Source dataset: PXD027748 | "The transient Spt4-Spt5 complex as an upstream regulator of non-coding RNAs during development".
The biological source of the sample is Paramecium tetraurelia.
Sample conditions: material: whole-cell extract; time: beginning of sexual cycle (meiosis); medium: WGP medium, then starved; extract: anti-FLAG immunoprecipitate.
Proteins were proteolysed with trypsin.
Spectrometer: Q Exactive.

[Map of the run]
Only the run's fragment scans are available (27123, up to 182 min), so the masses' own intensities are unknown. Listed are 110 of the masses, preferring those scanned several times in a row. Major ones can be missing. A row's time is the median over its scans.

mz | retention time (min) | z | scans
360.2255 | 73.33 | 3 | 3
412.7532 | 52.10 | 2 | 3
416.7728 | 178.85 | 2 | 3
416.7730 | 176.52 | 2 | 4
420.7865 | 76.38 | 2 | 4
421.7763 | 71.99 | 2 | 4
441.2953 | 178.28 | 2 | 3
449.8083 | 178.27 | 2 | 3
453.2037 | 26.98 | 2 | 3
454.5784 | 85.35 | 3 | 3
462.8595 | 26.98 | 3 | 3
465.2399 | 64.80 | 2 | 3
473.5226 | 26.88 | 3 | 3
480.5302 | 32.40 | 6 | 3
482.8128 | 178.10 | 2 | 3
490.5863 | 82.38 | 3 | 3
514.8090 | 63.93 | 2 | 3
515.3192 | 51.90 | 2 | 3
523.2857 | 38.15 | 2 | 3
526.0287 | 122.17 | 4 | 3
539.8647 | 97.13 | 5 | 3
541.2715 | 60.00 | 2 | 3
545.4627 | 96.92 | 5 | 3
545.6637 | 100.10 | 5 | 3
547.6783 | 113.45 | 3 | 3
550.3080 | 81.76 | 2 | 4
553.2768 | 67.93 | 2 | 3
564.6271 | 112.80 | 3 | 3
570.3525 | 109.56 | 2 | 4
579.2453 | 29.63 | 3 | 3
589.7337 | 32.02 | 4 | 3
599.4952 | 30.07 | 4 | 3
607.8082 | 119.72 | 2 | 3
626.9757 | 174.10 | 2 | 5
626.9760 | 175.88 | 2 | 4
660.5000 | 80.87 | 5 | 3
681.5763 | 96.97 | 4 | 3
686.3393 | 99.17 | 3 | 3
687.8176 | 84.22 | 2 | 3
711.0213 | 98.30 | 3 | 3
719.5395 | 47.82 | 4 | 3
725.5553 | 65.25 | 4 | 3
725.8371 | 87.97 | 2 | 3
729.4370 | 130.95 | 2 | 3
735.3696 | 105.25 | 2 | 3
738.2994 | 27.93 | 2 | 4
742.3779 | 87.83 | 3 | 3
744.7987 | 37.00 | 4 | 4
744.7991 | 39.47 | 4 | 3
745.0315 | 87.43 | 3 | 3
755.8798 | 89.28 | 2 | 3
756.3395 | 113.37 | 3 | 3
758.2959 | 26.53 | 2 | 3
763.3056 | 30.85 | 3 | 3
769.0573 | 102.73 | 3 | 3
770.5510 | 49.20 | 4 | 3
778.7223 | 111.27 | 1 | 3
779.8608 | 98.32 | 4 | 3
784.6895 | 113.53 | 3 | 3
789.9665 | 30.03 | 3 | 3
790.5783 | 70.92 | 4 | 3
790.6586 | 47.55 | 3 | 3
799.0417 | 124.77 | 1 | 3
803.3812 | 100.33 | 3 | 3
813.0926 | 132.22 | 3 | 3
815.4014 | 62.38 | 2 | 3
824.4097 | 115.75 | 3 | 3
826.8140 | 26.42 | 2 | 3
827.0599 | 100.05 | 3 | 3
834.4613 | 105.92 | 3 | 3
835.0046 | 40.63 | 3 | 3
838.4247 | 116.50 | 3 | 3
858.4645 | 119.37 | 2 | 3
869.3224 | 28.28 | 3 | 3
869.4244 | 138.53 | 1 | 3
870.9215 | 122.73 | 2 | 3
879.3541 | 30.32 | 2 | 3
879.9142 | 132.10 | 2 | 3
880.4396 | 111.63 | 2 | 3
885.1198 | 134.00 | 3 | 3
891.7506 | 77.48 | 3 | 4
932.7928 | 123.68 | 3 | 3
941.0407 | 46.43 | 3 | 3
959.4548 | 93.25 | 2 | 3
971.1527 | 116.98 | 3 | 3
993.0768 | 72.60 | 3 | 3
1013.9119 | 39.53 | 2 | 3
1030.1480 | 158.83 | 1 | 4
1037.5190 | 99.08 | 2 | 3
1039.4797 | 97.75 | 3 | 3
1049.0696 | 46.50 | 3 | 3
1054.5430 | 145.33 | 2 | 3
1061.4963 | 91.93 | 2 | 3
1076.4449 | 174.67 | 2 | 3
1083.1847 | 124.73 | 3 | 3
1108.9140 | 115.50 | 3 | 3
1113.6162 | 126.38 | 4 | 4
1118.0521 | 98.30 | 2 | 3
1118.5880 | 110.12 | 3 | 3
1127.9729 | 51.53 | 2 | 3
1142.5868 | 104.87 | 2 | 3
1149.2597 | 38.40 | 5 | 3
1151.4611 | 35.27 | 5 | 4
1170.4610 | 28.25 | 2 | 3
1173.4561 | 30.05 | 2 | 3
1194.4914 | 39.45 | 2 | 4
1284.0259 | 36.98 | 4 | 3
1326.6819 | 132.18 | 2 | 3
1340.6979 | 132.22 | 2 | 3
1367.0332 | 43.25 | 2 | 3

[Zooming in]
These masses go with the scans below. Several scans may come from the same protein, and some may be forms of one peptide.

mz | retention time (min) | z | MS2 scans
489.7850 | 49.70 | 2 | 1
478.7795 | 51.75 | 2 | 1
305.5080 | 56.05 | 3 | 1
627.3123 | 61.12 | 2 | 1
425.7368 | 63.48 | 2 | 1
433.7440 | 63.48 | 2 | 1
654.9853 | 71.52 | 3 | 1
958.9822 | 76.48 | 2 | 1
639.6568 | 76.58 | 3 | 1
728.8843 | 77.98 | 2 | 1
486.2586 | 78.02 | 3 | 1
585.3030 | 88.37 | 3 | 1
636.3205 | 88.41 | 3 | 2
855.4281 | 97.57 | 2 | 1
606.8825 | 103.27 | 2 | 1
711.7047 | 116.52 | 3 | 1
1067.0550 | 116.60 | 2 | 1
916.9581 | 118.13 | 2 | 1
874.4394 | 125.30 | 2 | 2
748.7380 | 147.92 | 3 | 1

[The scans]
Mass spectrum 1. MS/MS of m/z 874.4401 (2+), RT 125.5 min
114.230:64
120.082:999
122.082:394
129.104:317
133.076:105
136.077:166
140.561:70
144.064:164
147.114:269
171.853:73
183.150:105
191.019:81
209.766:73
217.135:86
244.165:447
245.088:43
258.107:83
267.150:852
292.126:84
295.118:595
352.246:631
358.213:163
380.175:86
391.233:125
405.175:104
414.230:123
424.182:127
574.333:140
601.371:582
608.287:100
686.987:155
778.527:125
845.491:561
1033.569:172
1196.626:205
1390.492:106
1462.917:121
Peak labels:
147.11,y1 +K
244.17,y2 +P
391.23,y3 +F
601.37,y5 +PL
845.49,y7 +PF
1033.57,y9 +ST
1196.63,y10 +Y
424.18,b3 +FFE
129.10,y1-18
267.15,a2
258.11,int EQ
292.13,int QY
358.21,int FPL
405.18,int FEQ
120.08,immonium F
136.08,immonium Y
Peptide candidates: {"FFEQYSTPFPLFPK": "99%"}
From: Major vault protein (GSPATT00028751001, A0BGP9)

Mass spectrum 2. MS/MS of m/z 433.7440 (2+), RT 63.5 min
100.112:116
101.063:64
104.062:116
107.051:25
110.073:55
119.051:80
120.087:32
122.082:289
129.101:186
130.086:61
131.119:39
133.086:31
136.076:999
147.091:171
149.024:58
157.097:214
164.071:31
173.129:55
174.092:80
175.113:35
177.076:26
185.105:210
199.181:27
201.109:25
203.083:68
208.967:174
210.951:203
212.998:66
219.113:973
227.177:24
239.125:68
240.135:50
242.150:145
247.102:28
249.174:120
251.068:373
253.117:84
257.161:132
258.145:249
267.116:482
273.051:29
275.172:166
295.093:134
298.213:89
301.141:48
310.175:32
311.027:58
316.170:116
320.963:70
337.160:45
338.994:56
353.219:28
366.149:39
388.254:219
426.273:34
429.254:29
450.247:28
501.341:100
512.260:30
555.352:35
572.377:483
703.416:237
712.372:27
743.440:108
Peak labels:
275.17,y2 +QK
388.25,y3 +L
501.34,y4 +L
572.38,y5 +A
703.42,y6 +M
366.15,b3 +YMA
129.10,y1-18
130.09,y1-17
257.16,y2-18
258.15,y2-17
555.35,y5-17
267.12,a2
298.21,int ALL
316.17,int MAL
426.27,int ALLQ
429.25,int MALL
136.08,immonium Y
Peptide candidates: {"YMALLQK": "99%"}
From: Large ribosomal subunit protein uL18 C-terminal eukaryotes domain-containing protein (GSPATT00011927001, A0CZY6)

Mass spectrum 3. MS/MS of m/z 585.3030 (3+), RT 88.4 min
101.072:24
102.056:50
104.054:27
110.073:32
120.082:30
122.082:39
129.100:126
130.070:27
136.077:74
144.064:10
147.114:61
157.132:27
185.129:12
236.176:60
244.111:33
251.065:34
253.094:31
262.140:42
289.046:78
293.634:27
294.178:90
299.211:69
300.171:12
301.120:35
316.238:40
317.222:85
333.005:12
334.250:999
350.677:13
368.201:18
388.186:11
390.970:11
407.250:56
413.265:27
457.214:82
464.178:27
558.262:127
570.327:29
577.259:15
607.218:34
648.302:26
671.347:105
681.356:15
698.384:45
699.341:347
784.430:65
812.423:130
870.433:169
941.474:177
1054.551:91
Peak labels:
147.11,y1 +K
294.18,y2 +F
570.33,y4 +YL
698.38,y5 +Q
870.43,y7 +GD
941.47,y8 +A
1054.55,y9 +L
457.21,b4
293.63,b5^2 +E
699.34,b6 +I
812.42,b7 +L
681.36,y5-17
671.35,a6
784.43,a7
464.18,int GDQY
102.06,immonium E
120.08,immonium F
136.08,immonium Y
Peptide candidates: {"RGENEILAGDQYLFK at M+1": "99%"}
From: a variant or close relative of Major vault protein (GSPATT00028751001, A0BGP9)

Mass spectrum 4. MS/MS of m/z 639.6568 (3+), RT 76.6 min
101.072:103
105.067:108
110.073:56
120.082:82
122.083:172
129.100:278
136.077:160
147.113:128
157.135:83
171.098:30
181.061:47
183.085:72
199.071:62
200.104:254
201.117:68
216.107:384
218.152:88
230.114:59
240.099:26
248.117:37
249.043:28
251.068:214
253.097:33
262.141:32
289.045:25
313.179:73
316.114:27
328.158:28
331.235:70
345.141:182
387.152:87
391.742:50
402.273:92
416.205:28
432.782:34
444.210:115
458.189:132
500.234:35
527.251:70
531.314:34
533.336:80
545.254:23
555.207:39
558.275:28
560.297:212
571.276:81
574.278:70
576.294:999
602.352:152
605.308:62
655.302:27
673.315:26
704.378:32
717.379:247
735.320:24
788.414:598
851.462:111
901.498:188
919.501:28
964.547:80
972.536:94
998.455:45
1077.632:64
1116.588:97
Peak labels:
147.11,y1 +K
218.15,y2 +A
331.24,y3 +I
402.27,y4 +A
531.31,y5 +E
602.35,y6 +A
717.38,y7 +D
788.41,y8 +A
901.50,y9 +I
972.54,y10 +A
1116.59,y12 +GS
345.14,b3 +SQE
444.21,b4 +V
545.25,b5 +T
673.32,b6 +Q
199.07,b2-17
527.25,b5-18
655.30,b6-18
998.46,b10-18
316.11,int DAE
387.15,int ADAE
101.07,immonium Q
Peptide candidates: {"SQEVTQQGSAIADAEAIAK": "99%"}
From: a variant or close relative of Major vault protein (GSPATT00028751001, A0BGP9)

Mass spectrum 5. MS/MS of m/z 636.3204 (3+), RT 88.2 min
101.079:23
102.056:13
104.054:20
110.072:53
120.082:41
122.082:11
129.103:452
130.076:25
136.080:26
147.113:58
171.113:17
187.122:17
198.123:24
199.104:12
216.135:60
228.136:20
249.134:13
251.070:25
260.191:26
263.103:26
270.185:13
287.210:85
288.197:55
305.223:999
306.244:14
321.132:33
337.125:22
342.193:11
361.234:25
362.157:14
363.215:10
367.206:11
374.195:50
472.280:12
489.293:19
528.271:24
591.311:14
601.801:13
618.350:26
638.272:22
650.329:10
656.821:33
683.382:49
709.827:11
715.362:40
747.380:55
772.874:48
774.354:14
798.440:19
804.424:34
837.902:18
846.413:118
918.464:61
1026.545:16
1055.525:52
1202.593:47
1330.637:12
Peak labels:
147.11,y1 +K
489.29,y4 +QTL
618.35,y5 +E
804.42,y6 +W
918.46,y7 +N
1055.53,y8 +H
528.27,y8^2
1202.59,y9 +F
601.80,y9^2
1330.64,y10 +Q
715.36,y11^2 +V
772.87,y12^2 +D
846.41,y13^2 +F
216.14,b2 +SK
709.83,b11^2
129.10,y1-18
472.28,y4-17
656.82,y10-18^2
837.90,y13-17^2
198.12,b2-18
199.10,b2-17
102.06,immonium E
110.07,immonium H
120.08,immonium F
Peptide candidates: {"SKFDVQFHNWEQTLK": "99%"}
From: Large ribosomal subunit protein uL18 C-terminal eukaryotes domain-containing protein (GSPATT00011927001, A0CZY6)

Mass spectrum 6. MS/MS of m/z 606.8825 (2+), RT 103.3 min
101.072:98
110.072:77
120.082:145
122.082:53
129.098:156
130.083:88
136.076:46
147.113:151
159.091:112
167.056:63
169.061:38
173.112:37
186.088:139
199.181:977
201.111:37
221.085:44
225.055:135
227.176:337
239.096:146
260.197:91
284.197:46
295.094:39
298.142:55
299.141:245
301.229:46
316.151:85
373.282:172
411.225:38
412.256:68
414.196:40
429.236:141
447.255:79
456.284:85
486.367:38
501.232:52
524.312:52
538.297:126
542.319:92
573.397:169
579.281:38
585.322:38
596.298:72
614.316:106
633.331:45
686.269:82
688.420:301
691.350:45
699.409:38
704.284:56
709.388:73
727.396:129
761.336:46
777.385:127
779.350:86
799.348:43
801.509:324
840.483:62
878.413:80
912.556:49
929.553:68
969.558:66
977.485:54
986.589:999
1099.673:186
Peak labels:
147.11,y1 +K
260.20,y2 +I
373.28,y3 +L
486.37,y4 +I
573.40,y5 +S
688.42,y6 +D
801.51,y7 +I
986.59,y9 +GQ
1099.67,y10 +L
227.18,b2 +IL
284.20,b3 +G
412.26,b4 +Q
727.40,b7 +IDS
840.48,b8 +I
456.28,y8-18^2
969.56,y9-17
709.39,b7-18
199.18,a2
699.41,a7
186.09,int GQ
298.14,int IDS-18
316.15,int IDS
414.20,int GQID
429.24,int IDSI
101.07,immonium Q
Peptide candidates: {"ILGQIDSILIK": "99%"}
From: Major vault protein (GSPATT00028751001, A0BGP9)

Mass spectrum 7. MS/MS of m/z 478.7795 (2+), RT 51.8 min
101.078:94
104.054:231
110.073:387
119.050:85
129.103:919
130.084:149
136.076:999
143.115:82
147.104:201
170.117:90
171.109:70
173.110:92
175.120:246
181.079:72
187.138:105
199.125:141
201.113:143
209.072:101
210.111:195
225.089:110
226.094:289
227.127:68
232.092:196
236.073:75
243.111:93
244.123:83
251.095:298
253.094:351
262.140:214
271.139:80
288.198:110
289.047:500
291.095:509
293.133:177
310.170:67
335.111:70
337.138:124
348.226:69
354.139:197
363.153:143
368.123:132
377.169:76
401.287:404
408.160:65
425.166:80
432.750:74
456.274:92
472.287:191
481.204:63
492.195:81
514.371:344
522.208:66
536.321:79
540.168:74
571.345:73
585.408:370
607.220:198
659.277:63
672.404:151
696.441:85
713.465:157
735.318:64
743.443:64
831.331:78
Peak labels:
175.12,y1 +R
401.29,y3 +LI
514.37,y4 +I
585.41,y5 +A
713.47,y6 +Q
696.44,y6-17
354.14,b3-18
Peptide candidates: {"ENQAILIR": "99%"}
From: Major vault protein (GSPATT00028751001, A0BGP9)

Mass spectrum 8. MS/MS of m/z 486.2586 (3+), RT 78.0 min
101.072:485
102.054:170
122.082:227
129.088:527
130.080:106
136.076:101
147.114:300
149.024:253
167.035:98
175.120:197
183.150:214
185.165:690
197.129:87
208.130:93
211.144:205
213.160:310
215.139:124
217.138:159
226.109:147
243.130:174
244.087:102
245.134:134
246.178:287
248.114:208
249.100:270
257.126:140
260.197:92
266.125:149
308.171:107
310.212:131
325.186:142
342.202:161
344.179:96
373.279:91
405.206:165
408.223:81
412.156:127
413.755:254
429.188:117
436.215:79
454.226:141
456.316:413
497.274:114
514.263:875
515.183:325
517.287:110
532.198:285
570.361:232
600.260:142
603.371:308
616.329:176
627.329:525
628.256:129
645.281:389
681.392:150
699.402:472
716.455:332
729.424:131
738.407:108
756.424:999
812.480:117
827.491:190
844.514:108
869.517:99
Peak labels:
147.11,y1 +K
246.18,y2 +V
456.32,y4 +PI
570.36,y5 +N
699.40,y6 +E
812.48,y7 +I
266.13,b2 +QH
429.19,b3 +Y
532.20,b4 +C
645.28,b5 +I
681.39,y6-18
248.11,b2-18
249.10,b2-17
412.16,b3-17
628.26,b5-17
101.07,a1
310.21,int PIV
325.19,int NPI
454.23,int IENP
102.05,immonium E
136.08,immonium Y
Peptide candidates: {"QHYCIIENPIVK": "99%"}
From: Major vault protein (GSPATT00028751001, A0BGP9)
Apparently also in the isolation window: GAQLTELLK/2 at m/z 486.79, with b3 257.13, y2 260.20, y3 373.28, y5 603.37, y6 716.46, y7 844.51

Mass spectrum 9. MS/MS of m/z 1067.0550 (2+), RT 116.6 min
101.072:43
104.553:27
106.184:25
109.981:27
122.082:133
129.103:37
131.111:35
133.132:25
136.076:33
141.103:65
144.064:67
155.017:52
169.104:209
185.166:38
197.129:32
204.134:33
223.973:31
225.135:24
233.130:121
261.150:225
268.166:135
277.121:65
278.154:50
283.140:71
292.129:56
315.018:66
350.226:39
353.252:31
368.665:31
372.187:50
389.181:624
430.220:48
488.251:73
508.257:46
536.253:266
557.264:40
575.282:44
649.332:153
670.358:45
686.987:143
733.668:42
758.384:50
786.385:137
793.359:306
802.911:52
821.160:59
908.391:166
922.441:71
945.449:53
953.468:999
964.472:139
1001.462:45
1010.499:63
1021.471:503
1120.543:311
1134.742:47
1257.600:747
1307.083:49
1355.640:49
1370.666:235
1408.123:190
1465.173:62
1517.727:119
Peak labels:
793.36,y7
908.39,y8 +D
1021.47,y9 +L
1120.54,y10 +V
1257.60,y11 +H
1370.67,y12 +I
953.47,y16^2
292.13,int YQ
389.18,int PYQ
536.25,int PYQF
649.33,int PYQFI
101.07,immonium Q
136.08,immonium Y
Peptide candidates: {"ILPYQFIHVLDCNSNVTR at M+1": "90%"}
From: Major vault protein (GSPATT00028751001, A0BGP9)

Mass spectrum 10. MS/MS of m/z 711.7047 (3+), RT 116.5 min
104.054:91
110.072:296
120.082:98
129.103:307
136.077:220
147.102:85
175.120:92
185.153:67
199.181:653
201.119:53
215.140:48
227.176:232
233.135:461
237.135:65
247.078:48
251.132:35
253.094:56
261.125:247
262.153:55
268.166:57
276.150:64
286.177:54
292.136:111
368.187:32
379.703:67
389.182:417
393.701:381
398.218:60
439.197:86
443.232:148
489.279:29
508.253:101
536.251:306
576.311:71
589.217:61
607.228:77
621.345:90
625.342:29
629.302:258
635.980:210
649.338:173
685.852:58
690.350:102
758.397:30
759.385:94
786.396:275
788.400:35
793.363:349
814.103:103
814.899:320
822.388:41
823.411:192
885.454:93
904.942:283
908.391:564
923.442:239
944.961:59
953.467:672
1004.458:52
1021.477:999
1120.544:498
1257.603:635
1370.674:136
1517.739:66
Peak labels:
175.12,y1 +R
489.28,y4 +NVT
576.31,y5 +S
690.35,y6 +N
793.36,y7 +C
908.39,y8 +D
1021.48,y9 +L
1120.54,y10 +V
1257.60,y11 +H
629.30,y11^2
1370.67,y12 +I
685.85,y12^2
759.39,y13^2 +F
823.41,y14^2 +Q
904.94,y15^2 +Y
953.47,y16^2 +P
635.98,y16^3
227.18,b2 +IL
1004.46,y9-17
814.90,y14-17^2
944.96,y16-17^2
199.18,a2
237.14,int HV
261.13,int PY
389.18,int PYQ
398.22,int FIH
439.20,int YQF
536.25,int PYQF
649.34,int PYQFI
786.40,int PYQFIH
110.07,immonium H
120.08,immonium F
136.08,immonium Y
Peptide candidates: {"ILPYQFIHVLDCNSNVTR at M+1": "99%"}
From: Major vault protein (GSPATT00028751001, A0BGP9)

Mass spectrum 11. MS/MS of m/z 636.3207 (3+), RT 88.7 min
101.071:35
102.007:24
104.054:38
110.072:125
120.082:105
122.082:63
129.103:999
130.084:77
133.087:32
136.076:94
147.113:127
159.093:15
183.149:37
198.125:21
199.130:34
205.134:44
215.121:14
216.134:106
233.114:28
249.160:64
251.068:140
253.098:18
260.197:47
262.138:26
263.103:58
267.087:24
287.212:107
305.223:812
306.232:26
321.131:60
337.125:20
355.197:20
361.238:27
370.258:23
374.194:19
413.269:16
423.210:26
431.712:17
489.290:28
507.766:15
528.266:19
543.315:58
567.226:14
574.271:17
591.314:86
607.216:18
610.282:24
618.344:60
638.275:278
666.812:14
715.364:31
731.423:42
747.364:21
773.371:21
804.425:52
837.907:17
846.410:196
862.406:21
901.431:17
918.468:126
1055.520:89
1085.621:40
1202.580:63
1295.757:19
Same precursor as scan 5. The peaks in common include scan 5's y5, y6, y7, y8, y8^2, y9, y11^2 and y13^2.
Peak labels:
147.11,y1 +K
260.20,y2 +L
618.34,y5 +EQT
804.43,y6 +W
918.47,y7 +N
1055.52,y8 +H
528.27,y8^2
1202.58,y9 +F
715.36,y11^2 +VQ
846.41,y13^2 +FD
216.13,b2 +SK
129.10,y1-18
901.43,y7-17
837.91,y13-17^2
198.13,b2-18
567.23,int HNWE
101.07,immonium Q
110.07,immonium H
120.08,immonium F
159.09,immonium W
Peptide candidates: {"SKFDVQFHNWEQTLK": "99%"}
From: Large ribosomal subunit protein uL18 C-terminal eukaryotes domain-containing protein (GSPATT00011927001, A0CZY6)

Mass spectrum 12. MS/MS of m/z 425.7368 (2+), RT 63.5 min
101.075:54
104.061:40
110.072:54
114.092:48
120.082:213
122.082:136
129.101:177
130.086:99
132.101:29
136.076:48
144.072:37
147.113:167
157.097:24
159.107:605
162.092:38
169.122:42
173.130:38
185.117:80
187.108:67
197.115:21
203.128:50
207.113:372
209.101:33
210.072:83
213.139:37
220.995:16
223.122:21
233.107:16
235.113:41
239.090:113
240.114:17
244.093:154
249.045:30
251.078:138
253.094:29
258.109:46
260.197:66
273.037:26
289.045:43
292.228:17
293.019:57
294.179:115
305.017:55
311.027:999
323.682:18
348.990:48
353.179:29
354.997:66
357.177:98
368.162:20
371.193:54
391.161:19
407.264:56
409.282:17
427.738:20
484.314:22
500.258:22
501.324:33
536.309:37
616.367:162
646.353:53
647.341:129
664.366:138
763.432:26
Peak labels:
147.11,y1 +K
294.18,y2 +F
407.26,y3 +L
536.31,y4 +E
664.37,y5 +Q
763.43,y6 +V
187.11,b2 +SV
129.10,y1-18
130.09,y1-17
646.35,y5-18
647.34,y5-17
323.68,y5-18^2
120.08,immonium F
Peptide candidates: {"SVQELFK": "99%"}
From: Large ribosomal subunit protein uL18 C-terminal eukaryotes domain-containing protein (GSPATT00011927001, A0CZY6)

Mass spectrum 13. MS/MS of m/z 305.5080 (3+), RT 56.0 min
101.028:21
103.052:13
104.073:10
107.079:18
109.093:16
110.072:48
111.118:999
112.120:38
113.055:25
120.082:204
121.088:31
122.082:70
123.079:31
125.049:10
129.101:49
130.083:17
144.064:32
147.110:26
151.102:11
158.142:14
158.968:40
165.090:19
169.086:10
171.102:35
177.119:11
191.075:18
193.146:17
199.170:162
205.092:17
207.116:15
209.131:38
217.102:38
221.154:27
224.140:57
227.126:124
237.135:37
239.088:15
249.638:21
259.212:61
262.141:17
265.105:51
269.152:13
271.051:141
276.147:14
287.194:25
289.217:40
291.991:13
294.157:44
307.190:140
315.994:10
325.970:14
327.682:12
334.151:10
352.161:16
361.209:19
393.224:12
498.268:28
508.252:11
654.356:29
Peak labels:
262.14,y2 +DK
361.21,y3 +V
498.27,y4 +H
249.64,y4^2
654.36,y6 +GV
327.68,y6^2
110.07,immonium H
120.08,immonium F
Peptide candidates: {"IFGVHVDK": "90%"}
From: Large ribosomal subunit protein uL18 C-terminal eukaryotes domain-containing protein (GSPATT00011927001, A0CZY6)

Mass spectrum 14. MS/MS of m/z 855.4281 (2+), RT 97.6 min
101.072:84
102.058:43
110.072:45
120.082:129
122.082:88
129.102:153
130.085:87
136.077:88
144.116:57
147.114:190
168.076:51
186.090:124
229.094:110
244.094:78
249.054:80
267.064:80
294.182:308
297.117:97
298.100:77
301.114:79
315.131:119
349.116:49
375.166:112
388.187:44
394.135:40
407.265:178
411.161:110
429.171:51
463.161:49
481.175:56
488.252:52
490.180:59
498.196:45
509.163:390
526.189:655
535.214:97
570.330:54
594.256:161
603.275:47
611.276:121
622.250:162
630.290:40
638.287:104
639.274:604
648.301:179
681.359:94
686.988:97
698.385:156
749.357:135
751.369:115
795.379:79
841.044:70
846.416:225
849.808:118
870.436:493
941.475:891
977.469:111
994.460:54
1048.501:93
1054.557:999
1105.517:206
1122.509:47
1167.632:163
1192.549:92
Peak labels:
147.11,y1 +K
294.18,y2 +F
407.27,y3 +L
570.33,y4 +Y
698.39,y5 +Q
870.44,y7 +GD
941.48,y8 +A
1054.56,y9 +L
1167.63,y10 +I
186.09,b2 +QG
315.13,b3 +E
429.17,b4 +N
129.10,y1-18
130.09,y1-17
681.36,y5-17
168.08,b2-18
297.12,b3-18
298.10,b3-17
411.16,b4-18
526.19,b5-17
638.29,b6-18
639.27,b6-17
751.37,b7-18
994.46,b10-18
1122.51,b11-18
101.07,a1
846.42,p-18^2
229.09,int NN
244.09,int EN
301.11,int GEN
120.08,immonium F
136.08,immonium Y
Peptide candidates: {"QGENNILAGDQYLFK": "99%"}
From: Major vault protein (GSPATT00028751001, A0BGP9)

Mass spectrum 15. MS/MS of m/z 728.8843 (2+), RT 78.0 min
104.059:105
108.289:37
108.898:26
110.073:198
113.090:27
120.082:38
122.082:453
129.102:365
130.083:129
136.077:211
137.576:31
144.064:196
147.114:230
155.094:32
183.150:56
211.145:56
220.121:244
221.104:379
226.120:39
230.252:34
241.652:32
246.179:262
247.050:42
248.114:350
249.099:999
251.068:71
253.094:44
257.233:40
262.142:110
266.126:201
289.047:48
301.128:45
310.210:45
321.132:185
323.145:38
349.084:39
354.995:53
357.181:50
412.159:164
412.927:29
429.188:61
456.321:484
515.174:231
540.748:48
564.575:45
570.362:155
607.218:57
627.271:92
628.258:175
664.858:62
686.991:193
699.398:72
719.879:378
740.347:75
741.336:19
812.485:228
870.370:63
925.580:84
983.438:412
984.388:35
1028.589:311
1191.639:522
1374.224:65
The same neutral mass as scan 8, in a different charge state and at about the same time. Recurring here: scan 8's b2, b3, y1, y2, y4, y5, y6 and y7.
Peak labels:
147.11,y1 +K
246.18,y2 +V
456.32,y4 +PI
570.36,y5 +N
699.40,y6 +E
812.49,y7 +I
925.58,y8 +I
1028.59,y9 +C
1191.64,y10 +Y
664.86,y11^2 +H
266.13,b2 +QH
429.19,b3 +Y
129.10,y1-18
248.11,b2-18
249.10,b2-17
412.16,b3-17
515.17,b4-17
627.27,b5-18
628.26,b5-17
740.35,b6-18
741.34,b6-17
870.37,b7-17
983.44,b8-18
540.75,b9-18^2
719.88,p-18^2
183.15,int PI-28
211.15,int PI
301.13,int HY
357.18,int IEN
110.07,immonium H
136.08,immonium Y
Peptide candidates: {"QHYCIIENPIVK": "99%"}
From: Major vault protein (GSPATT00028751001, A0BGP9)

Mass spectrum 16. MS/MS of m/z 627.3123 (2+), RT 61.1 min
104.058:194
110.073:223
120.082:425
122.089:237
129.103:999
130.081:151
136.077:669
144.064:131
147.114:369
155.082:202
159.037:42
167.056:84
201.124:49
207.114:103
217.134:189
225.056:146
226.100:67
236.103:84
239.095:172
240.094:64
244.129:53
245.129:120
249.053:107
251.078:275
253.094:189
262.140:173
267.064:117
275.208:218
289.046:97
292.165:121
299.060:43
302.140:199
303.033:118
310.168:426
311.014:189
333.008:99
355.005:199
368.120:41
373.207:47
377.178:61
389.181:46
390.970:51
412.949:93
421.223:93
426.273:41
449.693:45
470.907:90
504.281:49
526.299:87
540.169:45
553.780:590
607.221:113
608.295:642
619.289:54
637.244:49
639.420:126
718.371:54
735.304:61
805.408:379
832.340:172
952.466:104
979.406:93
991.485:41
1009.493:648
Peak labels:
147.11,y1 +K
275.21,y2 +K
504.28,y4 +ND
718.37,y6 +VD
805.41,y7 +S
952.47,y8 +F
1009.49,y9 +G
553.78,y10^2 +P
245.13,b2 +FP
979.41,b9
129.10,y1-18
373.21,y3-17
991.49,y9-18
217.13,a2
389.18,int PGFS
120.08,immonium F
Peptide candidates: {"FPGFSVDNDKK": "99%"}
From: Large ribosomal subunit protein uL18 C-terminal eukaryotes domain-containing protein (GSPATT00011927001, A0CZY6)

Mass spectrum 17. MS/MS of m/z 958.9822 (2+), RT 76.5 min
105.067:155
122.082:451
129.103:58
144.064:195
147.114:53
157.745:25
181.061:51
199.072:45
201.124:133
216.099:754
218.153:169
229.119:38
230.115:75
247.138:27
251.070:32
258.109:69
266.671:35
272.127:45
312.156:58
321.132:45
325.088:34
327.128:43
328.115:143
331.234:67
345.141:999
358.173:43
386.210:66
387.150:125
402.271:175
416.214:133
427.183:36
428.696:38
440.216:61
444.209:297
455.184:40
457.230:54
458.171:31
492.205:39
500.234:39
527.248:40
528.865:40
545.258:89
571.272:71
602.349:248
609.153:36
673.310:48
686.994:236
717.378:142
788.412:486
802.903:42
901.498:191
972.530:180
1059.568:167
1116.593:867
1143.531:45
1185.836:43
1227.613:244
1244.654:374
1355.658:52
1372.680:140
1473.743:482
The same neutral mass as scan 4, at another charge and at about the same time. Shared peaks include scan 4's y3, y4, y6, y7, y8, y9, y10 and y12.
Peak labels:
147.11,y1 +K
218.15,y2 +A
331.23,y3 +I
402.27,y4 +A
602.35,y6 +AE
717.38,y7 +D
788.41,y8 +A
901.50,y9 +I
972.53,y10 +A
1059.57,y11 +S
1116.59,y12 +G
1244.65,y13 +Q
1473.74,y15 +TQ
216.10,b2 +SQ
345.14,b3 +E
444.21,b4 +V
545.26,b5 +T
673.31,b6 +Q
129.10,y1-18
201.12,y2-17
1227.61,y13-17
1355.66,y14-17
199.07,b2-17
327.13,b3-18
328.12,b3-17
427.18,b4-17
527.25,b5-18
416.21,a4
229.12,int EV
230.12,int TQ
258.11,int QE
272.13,int AEA
358.17,int TQQ
387.15,int ADAE
Peptide candidates: {"SQEVTQQGSAIADAEAIAK": "99%"}
From: a variant or close relative of Major vault protein (GSPATT00028751001, A0BGP9)

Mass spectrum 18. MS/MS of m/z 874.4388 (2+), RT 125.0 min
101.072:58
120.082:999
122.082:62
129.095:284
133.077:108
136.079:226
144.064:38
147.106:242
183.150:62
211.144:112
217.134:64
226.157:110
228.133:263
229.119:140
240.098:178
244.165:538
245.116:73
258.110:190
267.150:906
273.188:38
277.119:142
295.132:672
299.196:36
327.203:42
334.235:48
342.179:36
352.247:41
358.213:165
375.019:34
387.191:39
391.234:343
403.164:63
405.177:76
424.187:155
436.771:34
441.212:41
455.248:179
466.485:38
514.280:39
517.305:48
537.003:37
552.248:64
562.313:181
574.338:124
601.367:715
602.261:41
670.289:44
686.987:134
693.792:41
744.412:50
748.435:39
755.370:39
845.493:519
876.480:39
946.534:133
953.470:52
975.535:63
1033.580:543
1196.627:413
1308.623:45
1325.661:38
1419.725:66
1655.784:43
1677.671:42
Same precursor as scan 1. Recurring here: scan 1's b3, y2, y3, y5, y7, y9 and y10.
Peak labels:
244.17,y2 +PK
391.23,y3 +F
601.37,y5 +PL
748.44,y6 +F
845.49,y7 +P
946.53,y8 +T
1033.58,y9 +S
1196.63,y10 +Y
424.19,b3 +FFE
552.25,b4 +Q
226.16,y2-18
267.15,a2
183.15,int PL-28
211.14,int PL
240.10,int EQ-18
258.11,int EQ
277.12,int FE
342.18,int PFP
358.21,int FPL
405.18,int FEQ
101.07,immonium Q
120.08,immonium F
Peptide candidates: {"FFEQYSTPFPLFPK": "98%"}
From: Major vault protein (GSPATT00028751001, A0BGP9)

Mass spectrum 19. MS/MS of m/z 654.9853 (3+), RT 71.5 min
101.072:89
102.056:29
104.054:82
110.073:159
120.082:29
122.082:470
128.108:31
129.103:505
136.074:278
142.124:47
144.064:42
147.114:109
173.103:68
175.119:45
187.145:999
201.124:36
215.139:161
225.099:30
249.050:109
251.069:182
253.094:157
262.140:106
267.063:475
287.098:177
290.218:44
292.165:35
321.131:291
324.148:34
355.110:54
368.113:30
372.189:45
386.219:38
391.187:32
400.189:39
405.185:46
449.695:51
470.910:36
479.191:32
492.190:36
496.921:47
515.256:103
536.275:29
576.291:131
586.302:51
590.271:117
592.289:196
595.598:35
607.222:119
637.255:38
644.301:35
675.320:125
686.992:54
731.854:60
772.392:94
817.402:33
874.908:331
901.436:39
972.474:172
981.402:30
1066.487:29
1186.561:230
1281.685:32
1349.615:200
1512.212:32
Peak labels:
175.12,y1 +R
515.26,y4 +NPE
644.30,y5 +E
772.39,y6 +K
901.44,y7 +E
972.47,y8 +A
536.28,y9^2 +V
1186.56,y10 +D
1349.62,y11 +Y
675.32,y11^2
731.85,y12^2 +L
817.40,y14^2 +GN
874.91,y15^2 +D
215.14,b2 +TI
187.15,a2
287.10,int DGN
372.19,int KEN
102.06,immonium E
136.07,immonium Y
Peptide candidates: {"TIDGNLYDVAEKENPER": "99%"}
From: Large ribosomal subunit protein uL18 C-terminal eukaryotes domain-containing protein (GSPATT00011927001, A0CZY6)

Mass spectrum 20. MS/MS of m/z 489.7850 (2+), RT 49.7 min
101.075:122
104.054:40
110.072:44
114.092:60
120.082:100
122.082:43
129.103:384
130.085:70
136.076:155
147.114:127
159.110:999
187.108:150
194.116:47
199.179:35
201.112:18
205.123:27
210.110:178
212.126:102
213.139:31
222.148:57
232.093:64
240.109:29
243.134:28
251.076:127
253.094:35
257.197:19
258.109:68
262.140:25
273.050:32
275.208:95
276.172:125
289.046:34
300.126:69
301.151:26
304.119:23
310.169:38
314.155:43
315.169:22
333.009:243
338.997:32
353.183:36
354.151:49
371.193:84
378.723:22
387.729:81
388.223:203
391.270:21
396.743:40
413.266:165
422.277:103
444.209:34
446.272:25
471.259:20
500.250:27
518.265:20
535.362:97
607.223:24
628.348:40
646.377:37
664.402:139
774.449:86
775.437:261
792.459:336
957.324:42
Against scan 12, the neutral mass is about 128.10 Da heavier. The peaks in common include that scan's b2 and y1. Shifted by that mass: scan 12's y2 to 422.28 (y3 here), y3 to 535.36 (y4 here), y4 to 664.40 (y5 here), y5 to 792.46 (y6 here).
Peak labels:
147.11,y1 +K
275.21,y2 +K
422.28,y3 +F
535.36,y4 +L
664.40,y5 +E
792.46,y6 +Q
446.27,y7^2 +V
187.11,b2 +SV
315.17,b3 +Q
444.21,b4 +E
129.10,y1-18
130.09,y1-17
257.20,y2-18
774.45,y6-18
775.44,y6-17
387.73,y6-18^2
388.22,y6-17^2
159.11,a2
243.13,int EL
258.11,int QE
276.17,int FK
353.18,int QEL-18
371.19,int QEL
518.27,int QELF
120.08,immonium F
Peptide candidates: {"SVQELFKK": "99%"}
From: Large ribosomal subunit protein uL18 C-terminal eukaryotes domain-containing protein (GSPATT00011927001, A0CZY6)

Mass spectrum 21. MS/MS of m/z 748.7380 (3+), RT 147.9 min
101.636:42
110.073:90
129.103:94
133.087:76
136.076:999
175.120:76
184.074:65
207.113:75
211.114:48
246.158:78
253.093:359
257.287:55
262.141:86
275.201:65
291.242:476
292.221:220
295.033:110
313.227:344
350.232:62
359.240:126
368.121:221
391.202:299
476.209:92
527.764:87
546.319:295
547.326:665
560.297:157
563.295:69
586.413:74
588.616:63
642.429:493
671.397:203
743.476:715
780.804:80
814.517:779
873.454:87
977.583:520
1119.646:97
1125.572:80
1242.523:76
Peak labels:
175.12,y1 +R
246.16,y2 +A
359.24,y3 +L
642.43,y6 +GLL
743.48,y7 +T
814.52,y8 +A
977.58,y9 +Y
1119.65,y11 +AA
1125.57,b11
873.45,b9-18
136.08,immonium Y
Peptide candidates: {"FGLTSGLTNYAAAYATGLLLAR": "90%"}
From: Large ribosomal subunit protein uL18 C-terminal eukaryotes domain-containing protein (GSPATT00011927001, A0CZY6)

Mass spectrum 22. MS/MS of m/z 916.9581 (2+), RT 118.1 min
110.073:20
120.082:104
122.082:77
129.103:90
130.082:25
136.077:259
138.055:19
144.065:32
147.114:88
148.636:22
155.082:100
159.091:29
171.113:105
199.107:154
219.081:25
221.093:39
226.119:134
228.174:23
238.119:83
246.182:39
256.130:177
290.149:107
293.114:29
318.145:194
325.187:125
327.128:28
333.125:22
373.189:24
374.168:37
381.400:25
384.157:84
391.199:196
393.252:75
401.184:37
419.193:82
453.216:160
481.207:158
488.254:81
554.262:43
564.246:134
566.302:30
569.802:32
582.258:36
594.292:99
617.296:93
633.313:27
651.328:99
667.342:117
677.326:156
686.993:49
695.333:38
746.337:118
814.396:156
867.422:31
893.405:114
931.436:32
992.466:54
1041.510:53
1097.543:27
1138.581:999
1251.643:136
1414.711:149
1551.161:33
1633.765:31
Peak labels:
147.11,y1 +K
246.18,y2 +V
393.25,y3 +F
651.33,y5 +EE
814.40,y6 +Y
1041.51,y8 +QV
1138.58,y9 +P
569.80,y9^2
1251.64,y10 +L
1414.71,y11 +Y
199.11,b2 +TP
256.13,b3 +G
419.19,b4 +Y
582.26,b5 +Y
695.33,b6 +L
129.10,y1-18
633.31,y5-18
238.12,b3-18
401.18,b4-18
564.25,b5-18
677.33,b6-18
171.11,a2
391.20,a4
554.26,a5
667.34,a6
155.08,int PG
221.09,int GY
226.12,int PQ
293.11,int YE
318.15,int PGY
325.19,int PQV
384.16,int GYY
481.21,int PGYY
488.25,int PQVY
594.29,int PGYYL
617.30,int PQVYE
746.34,int PQVYEE
120.08,immonium F
136.08,immonium Y
Peptide candidates: {"TPGYYLPQVYEEFVK": "99%"}
From: Major vault protein (GSPATT00028751001, A0BGP9)

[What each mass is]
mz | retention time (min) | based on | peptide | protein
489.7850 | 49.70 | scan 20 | SVQELFKK | Large ribosomal subunit protein uL18 C-terminal eukaryotes domain-containing protein (A0CZY6)
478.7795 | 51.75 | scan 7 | ENQAILIR | Major vault protein (A0BGP9)
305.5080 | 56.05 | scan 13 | IFGVHVDK | Large ribosomal subunit protein uL18 C-terminal eukaryotes domain-containing protein (A0CZY6)
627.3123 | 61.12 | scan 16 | FPGFSVDNDKK | Large ribosomal subunit protein uL18 C-terminal eukaryotes domain-containing protein (A0CZY6)
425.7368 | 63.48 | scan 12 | SVQELFK | Large ribosomal subunit protein uL18 C-terminal eukaryotes domain-containing protein (A0CZY6)
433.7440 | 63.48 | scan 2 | YMALLQK | Large ribosomal subunit protein uL18 C-terminal eukaryotes domain-containing protein (A0CZY6)
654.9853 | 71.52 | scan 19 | TIDGNLYDVAEKENPER | Large ribosomal subunit protein uL18 C-terminal eukaryotes domain-containing protein (A0CZY6)
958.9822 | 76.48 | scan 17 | SQEVTQQGSAIADAEAIAK | a variant or close relative of Major vault protein (A0BGP9)
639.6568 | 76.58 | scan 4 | SQEVTQQGSAIADAEAIAK | a variant or close relative of Major vault protein (A0BGP9)
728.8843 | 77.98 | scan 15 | QHYCIIENPIVK | Major vault protein (A0BGP9)
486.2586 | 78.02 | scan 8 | QHYCIIENPIVK | Major vault protein (A0BGP9)
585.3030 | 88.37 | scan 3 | RGENEILAGDQYLFK at M+1 | a variant or close relative of Major vault protein (A0BGP9)
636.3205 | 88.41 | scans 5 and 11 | SKFDVQFHNWEQTLK | Large ribosomal subunit protein uL18 C-terminal eukaryotes domain-containing protein (A0CZY6)
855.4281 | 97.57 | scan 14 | QGENNILAGDQYLFK | Major vault protein (A0BGP9)
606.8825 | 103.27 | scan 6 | ILGQIDSILIK | Major vault protein (A0BGP9)
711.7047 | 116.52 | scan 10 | ILPYQFIHVLDCNSNVTR at M+1 | Major vault protein (A0BGP9)
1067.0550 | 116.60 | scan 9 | ILPYQFIHVLDCNSNVTR at M+1 | Major vault protein (A0BGP9)
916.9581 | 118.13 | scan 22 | TPGYYLPQVYEEFVK | Major vault protein (A0BGP9)
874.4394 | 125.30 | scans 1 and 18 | FFEQYSTPFPLFPK | Major vault protein (A0BGP9)
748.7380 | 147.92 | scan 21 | FGLTSGLTNYAAAYATGLLLAR | Large ribosomal subunit protein uL18 C-terminal eukaryotes domain-containing protein (A0CZY6)

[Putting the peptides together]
- Scans 1, 3, 4, 6, 7, 8, 9, 10, 14, 15, 17, 18 and 22: 9 peptides of Major vault protein (GSPATT00028751001, A0BGP9) or of its close relatives.
- Scans 2, 5, 11, 12, 13, 16, 19, 20 and 21: 8 peptides of Large ribosomal subunit protein uL18 C-terminal eukaryotes domain-containing protein (GSPATT00011927001, A0CZY6). These scans cover residues 86-107, 124-140, 181-191, 203-217, 227-241 and 247-254 of its 313 residues.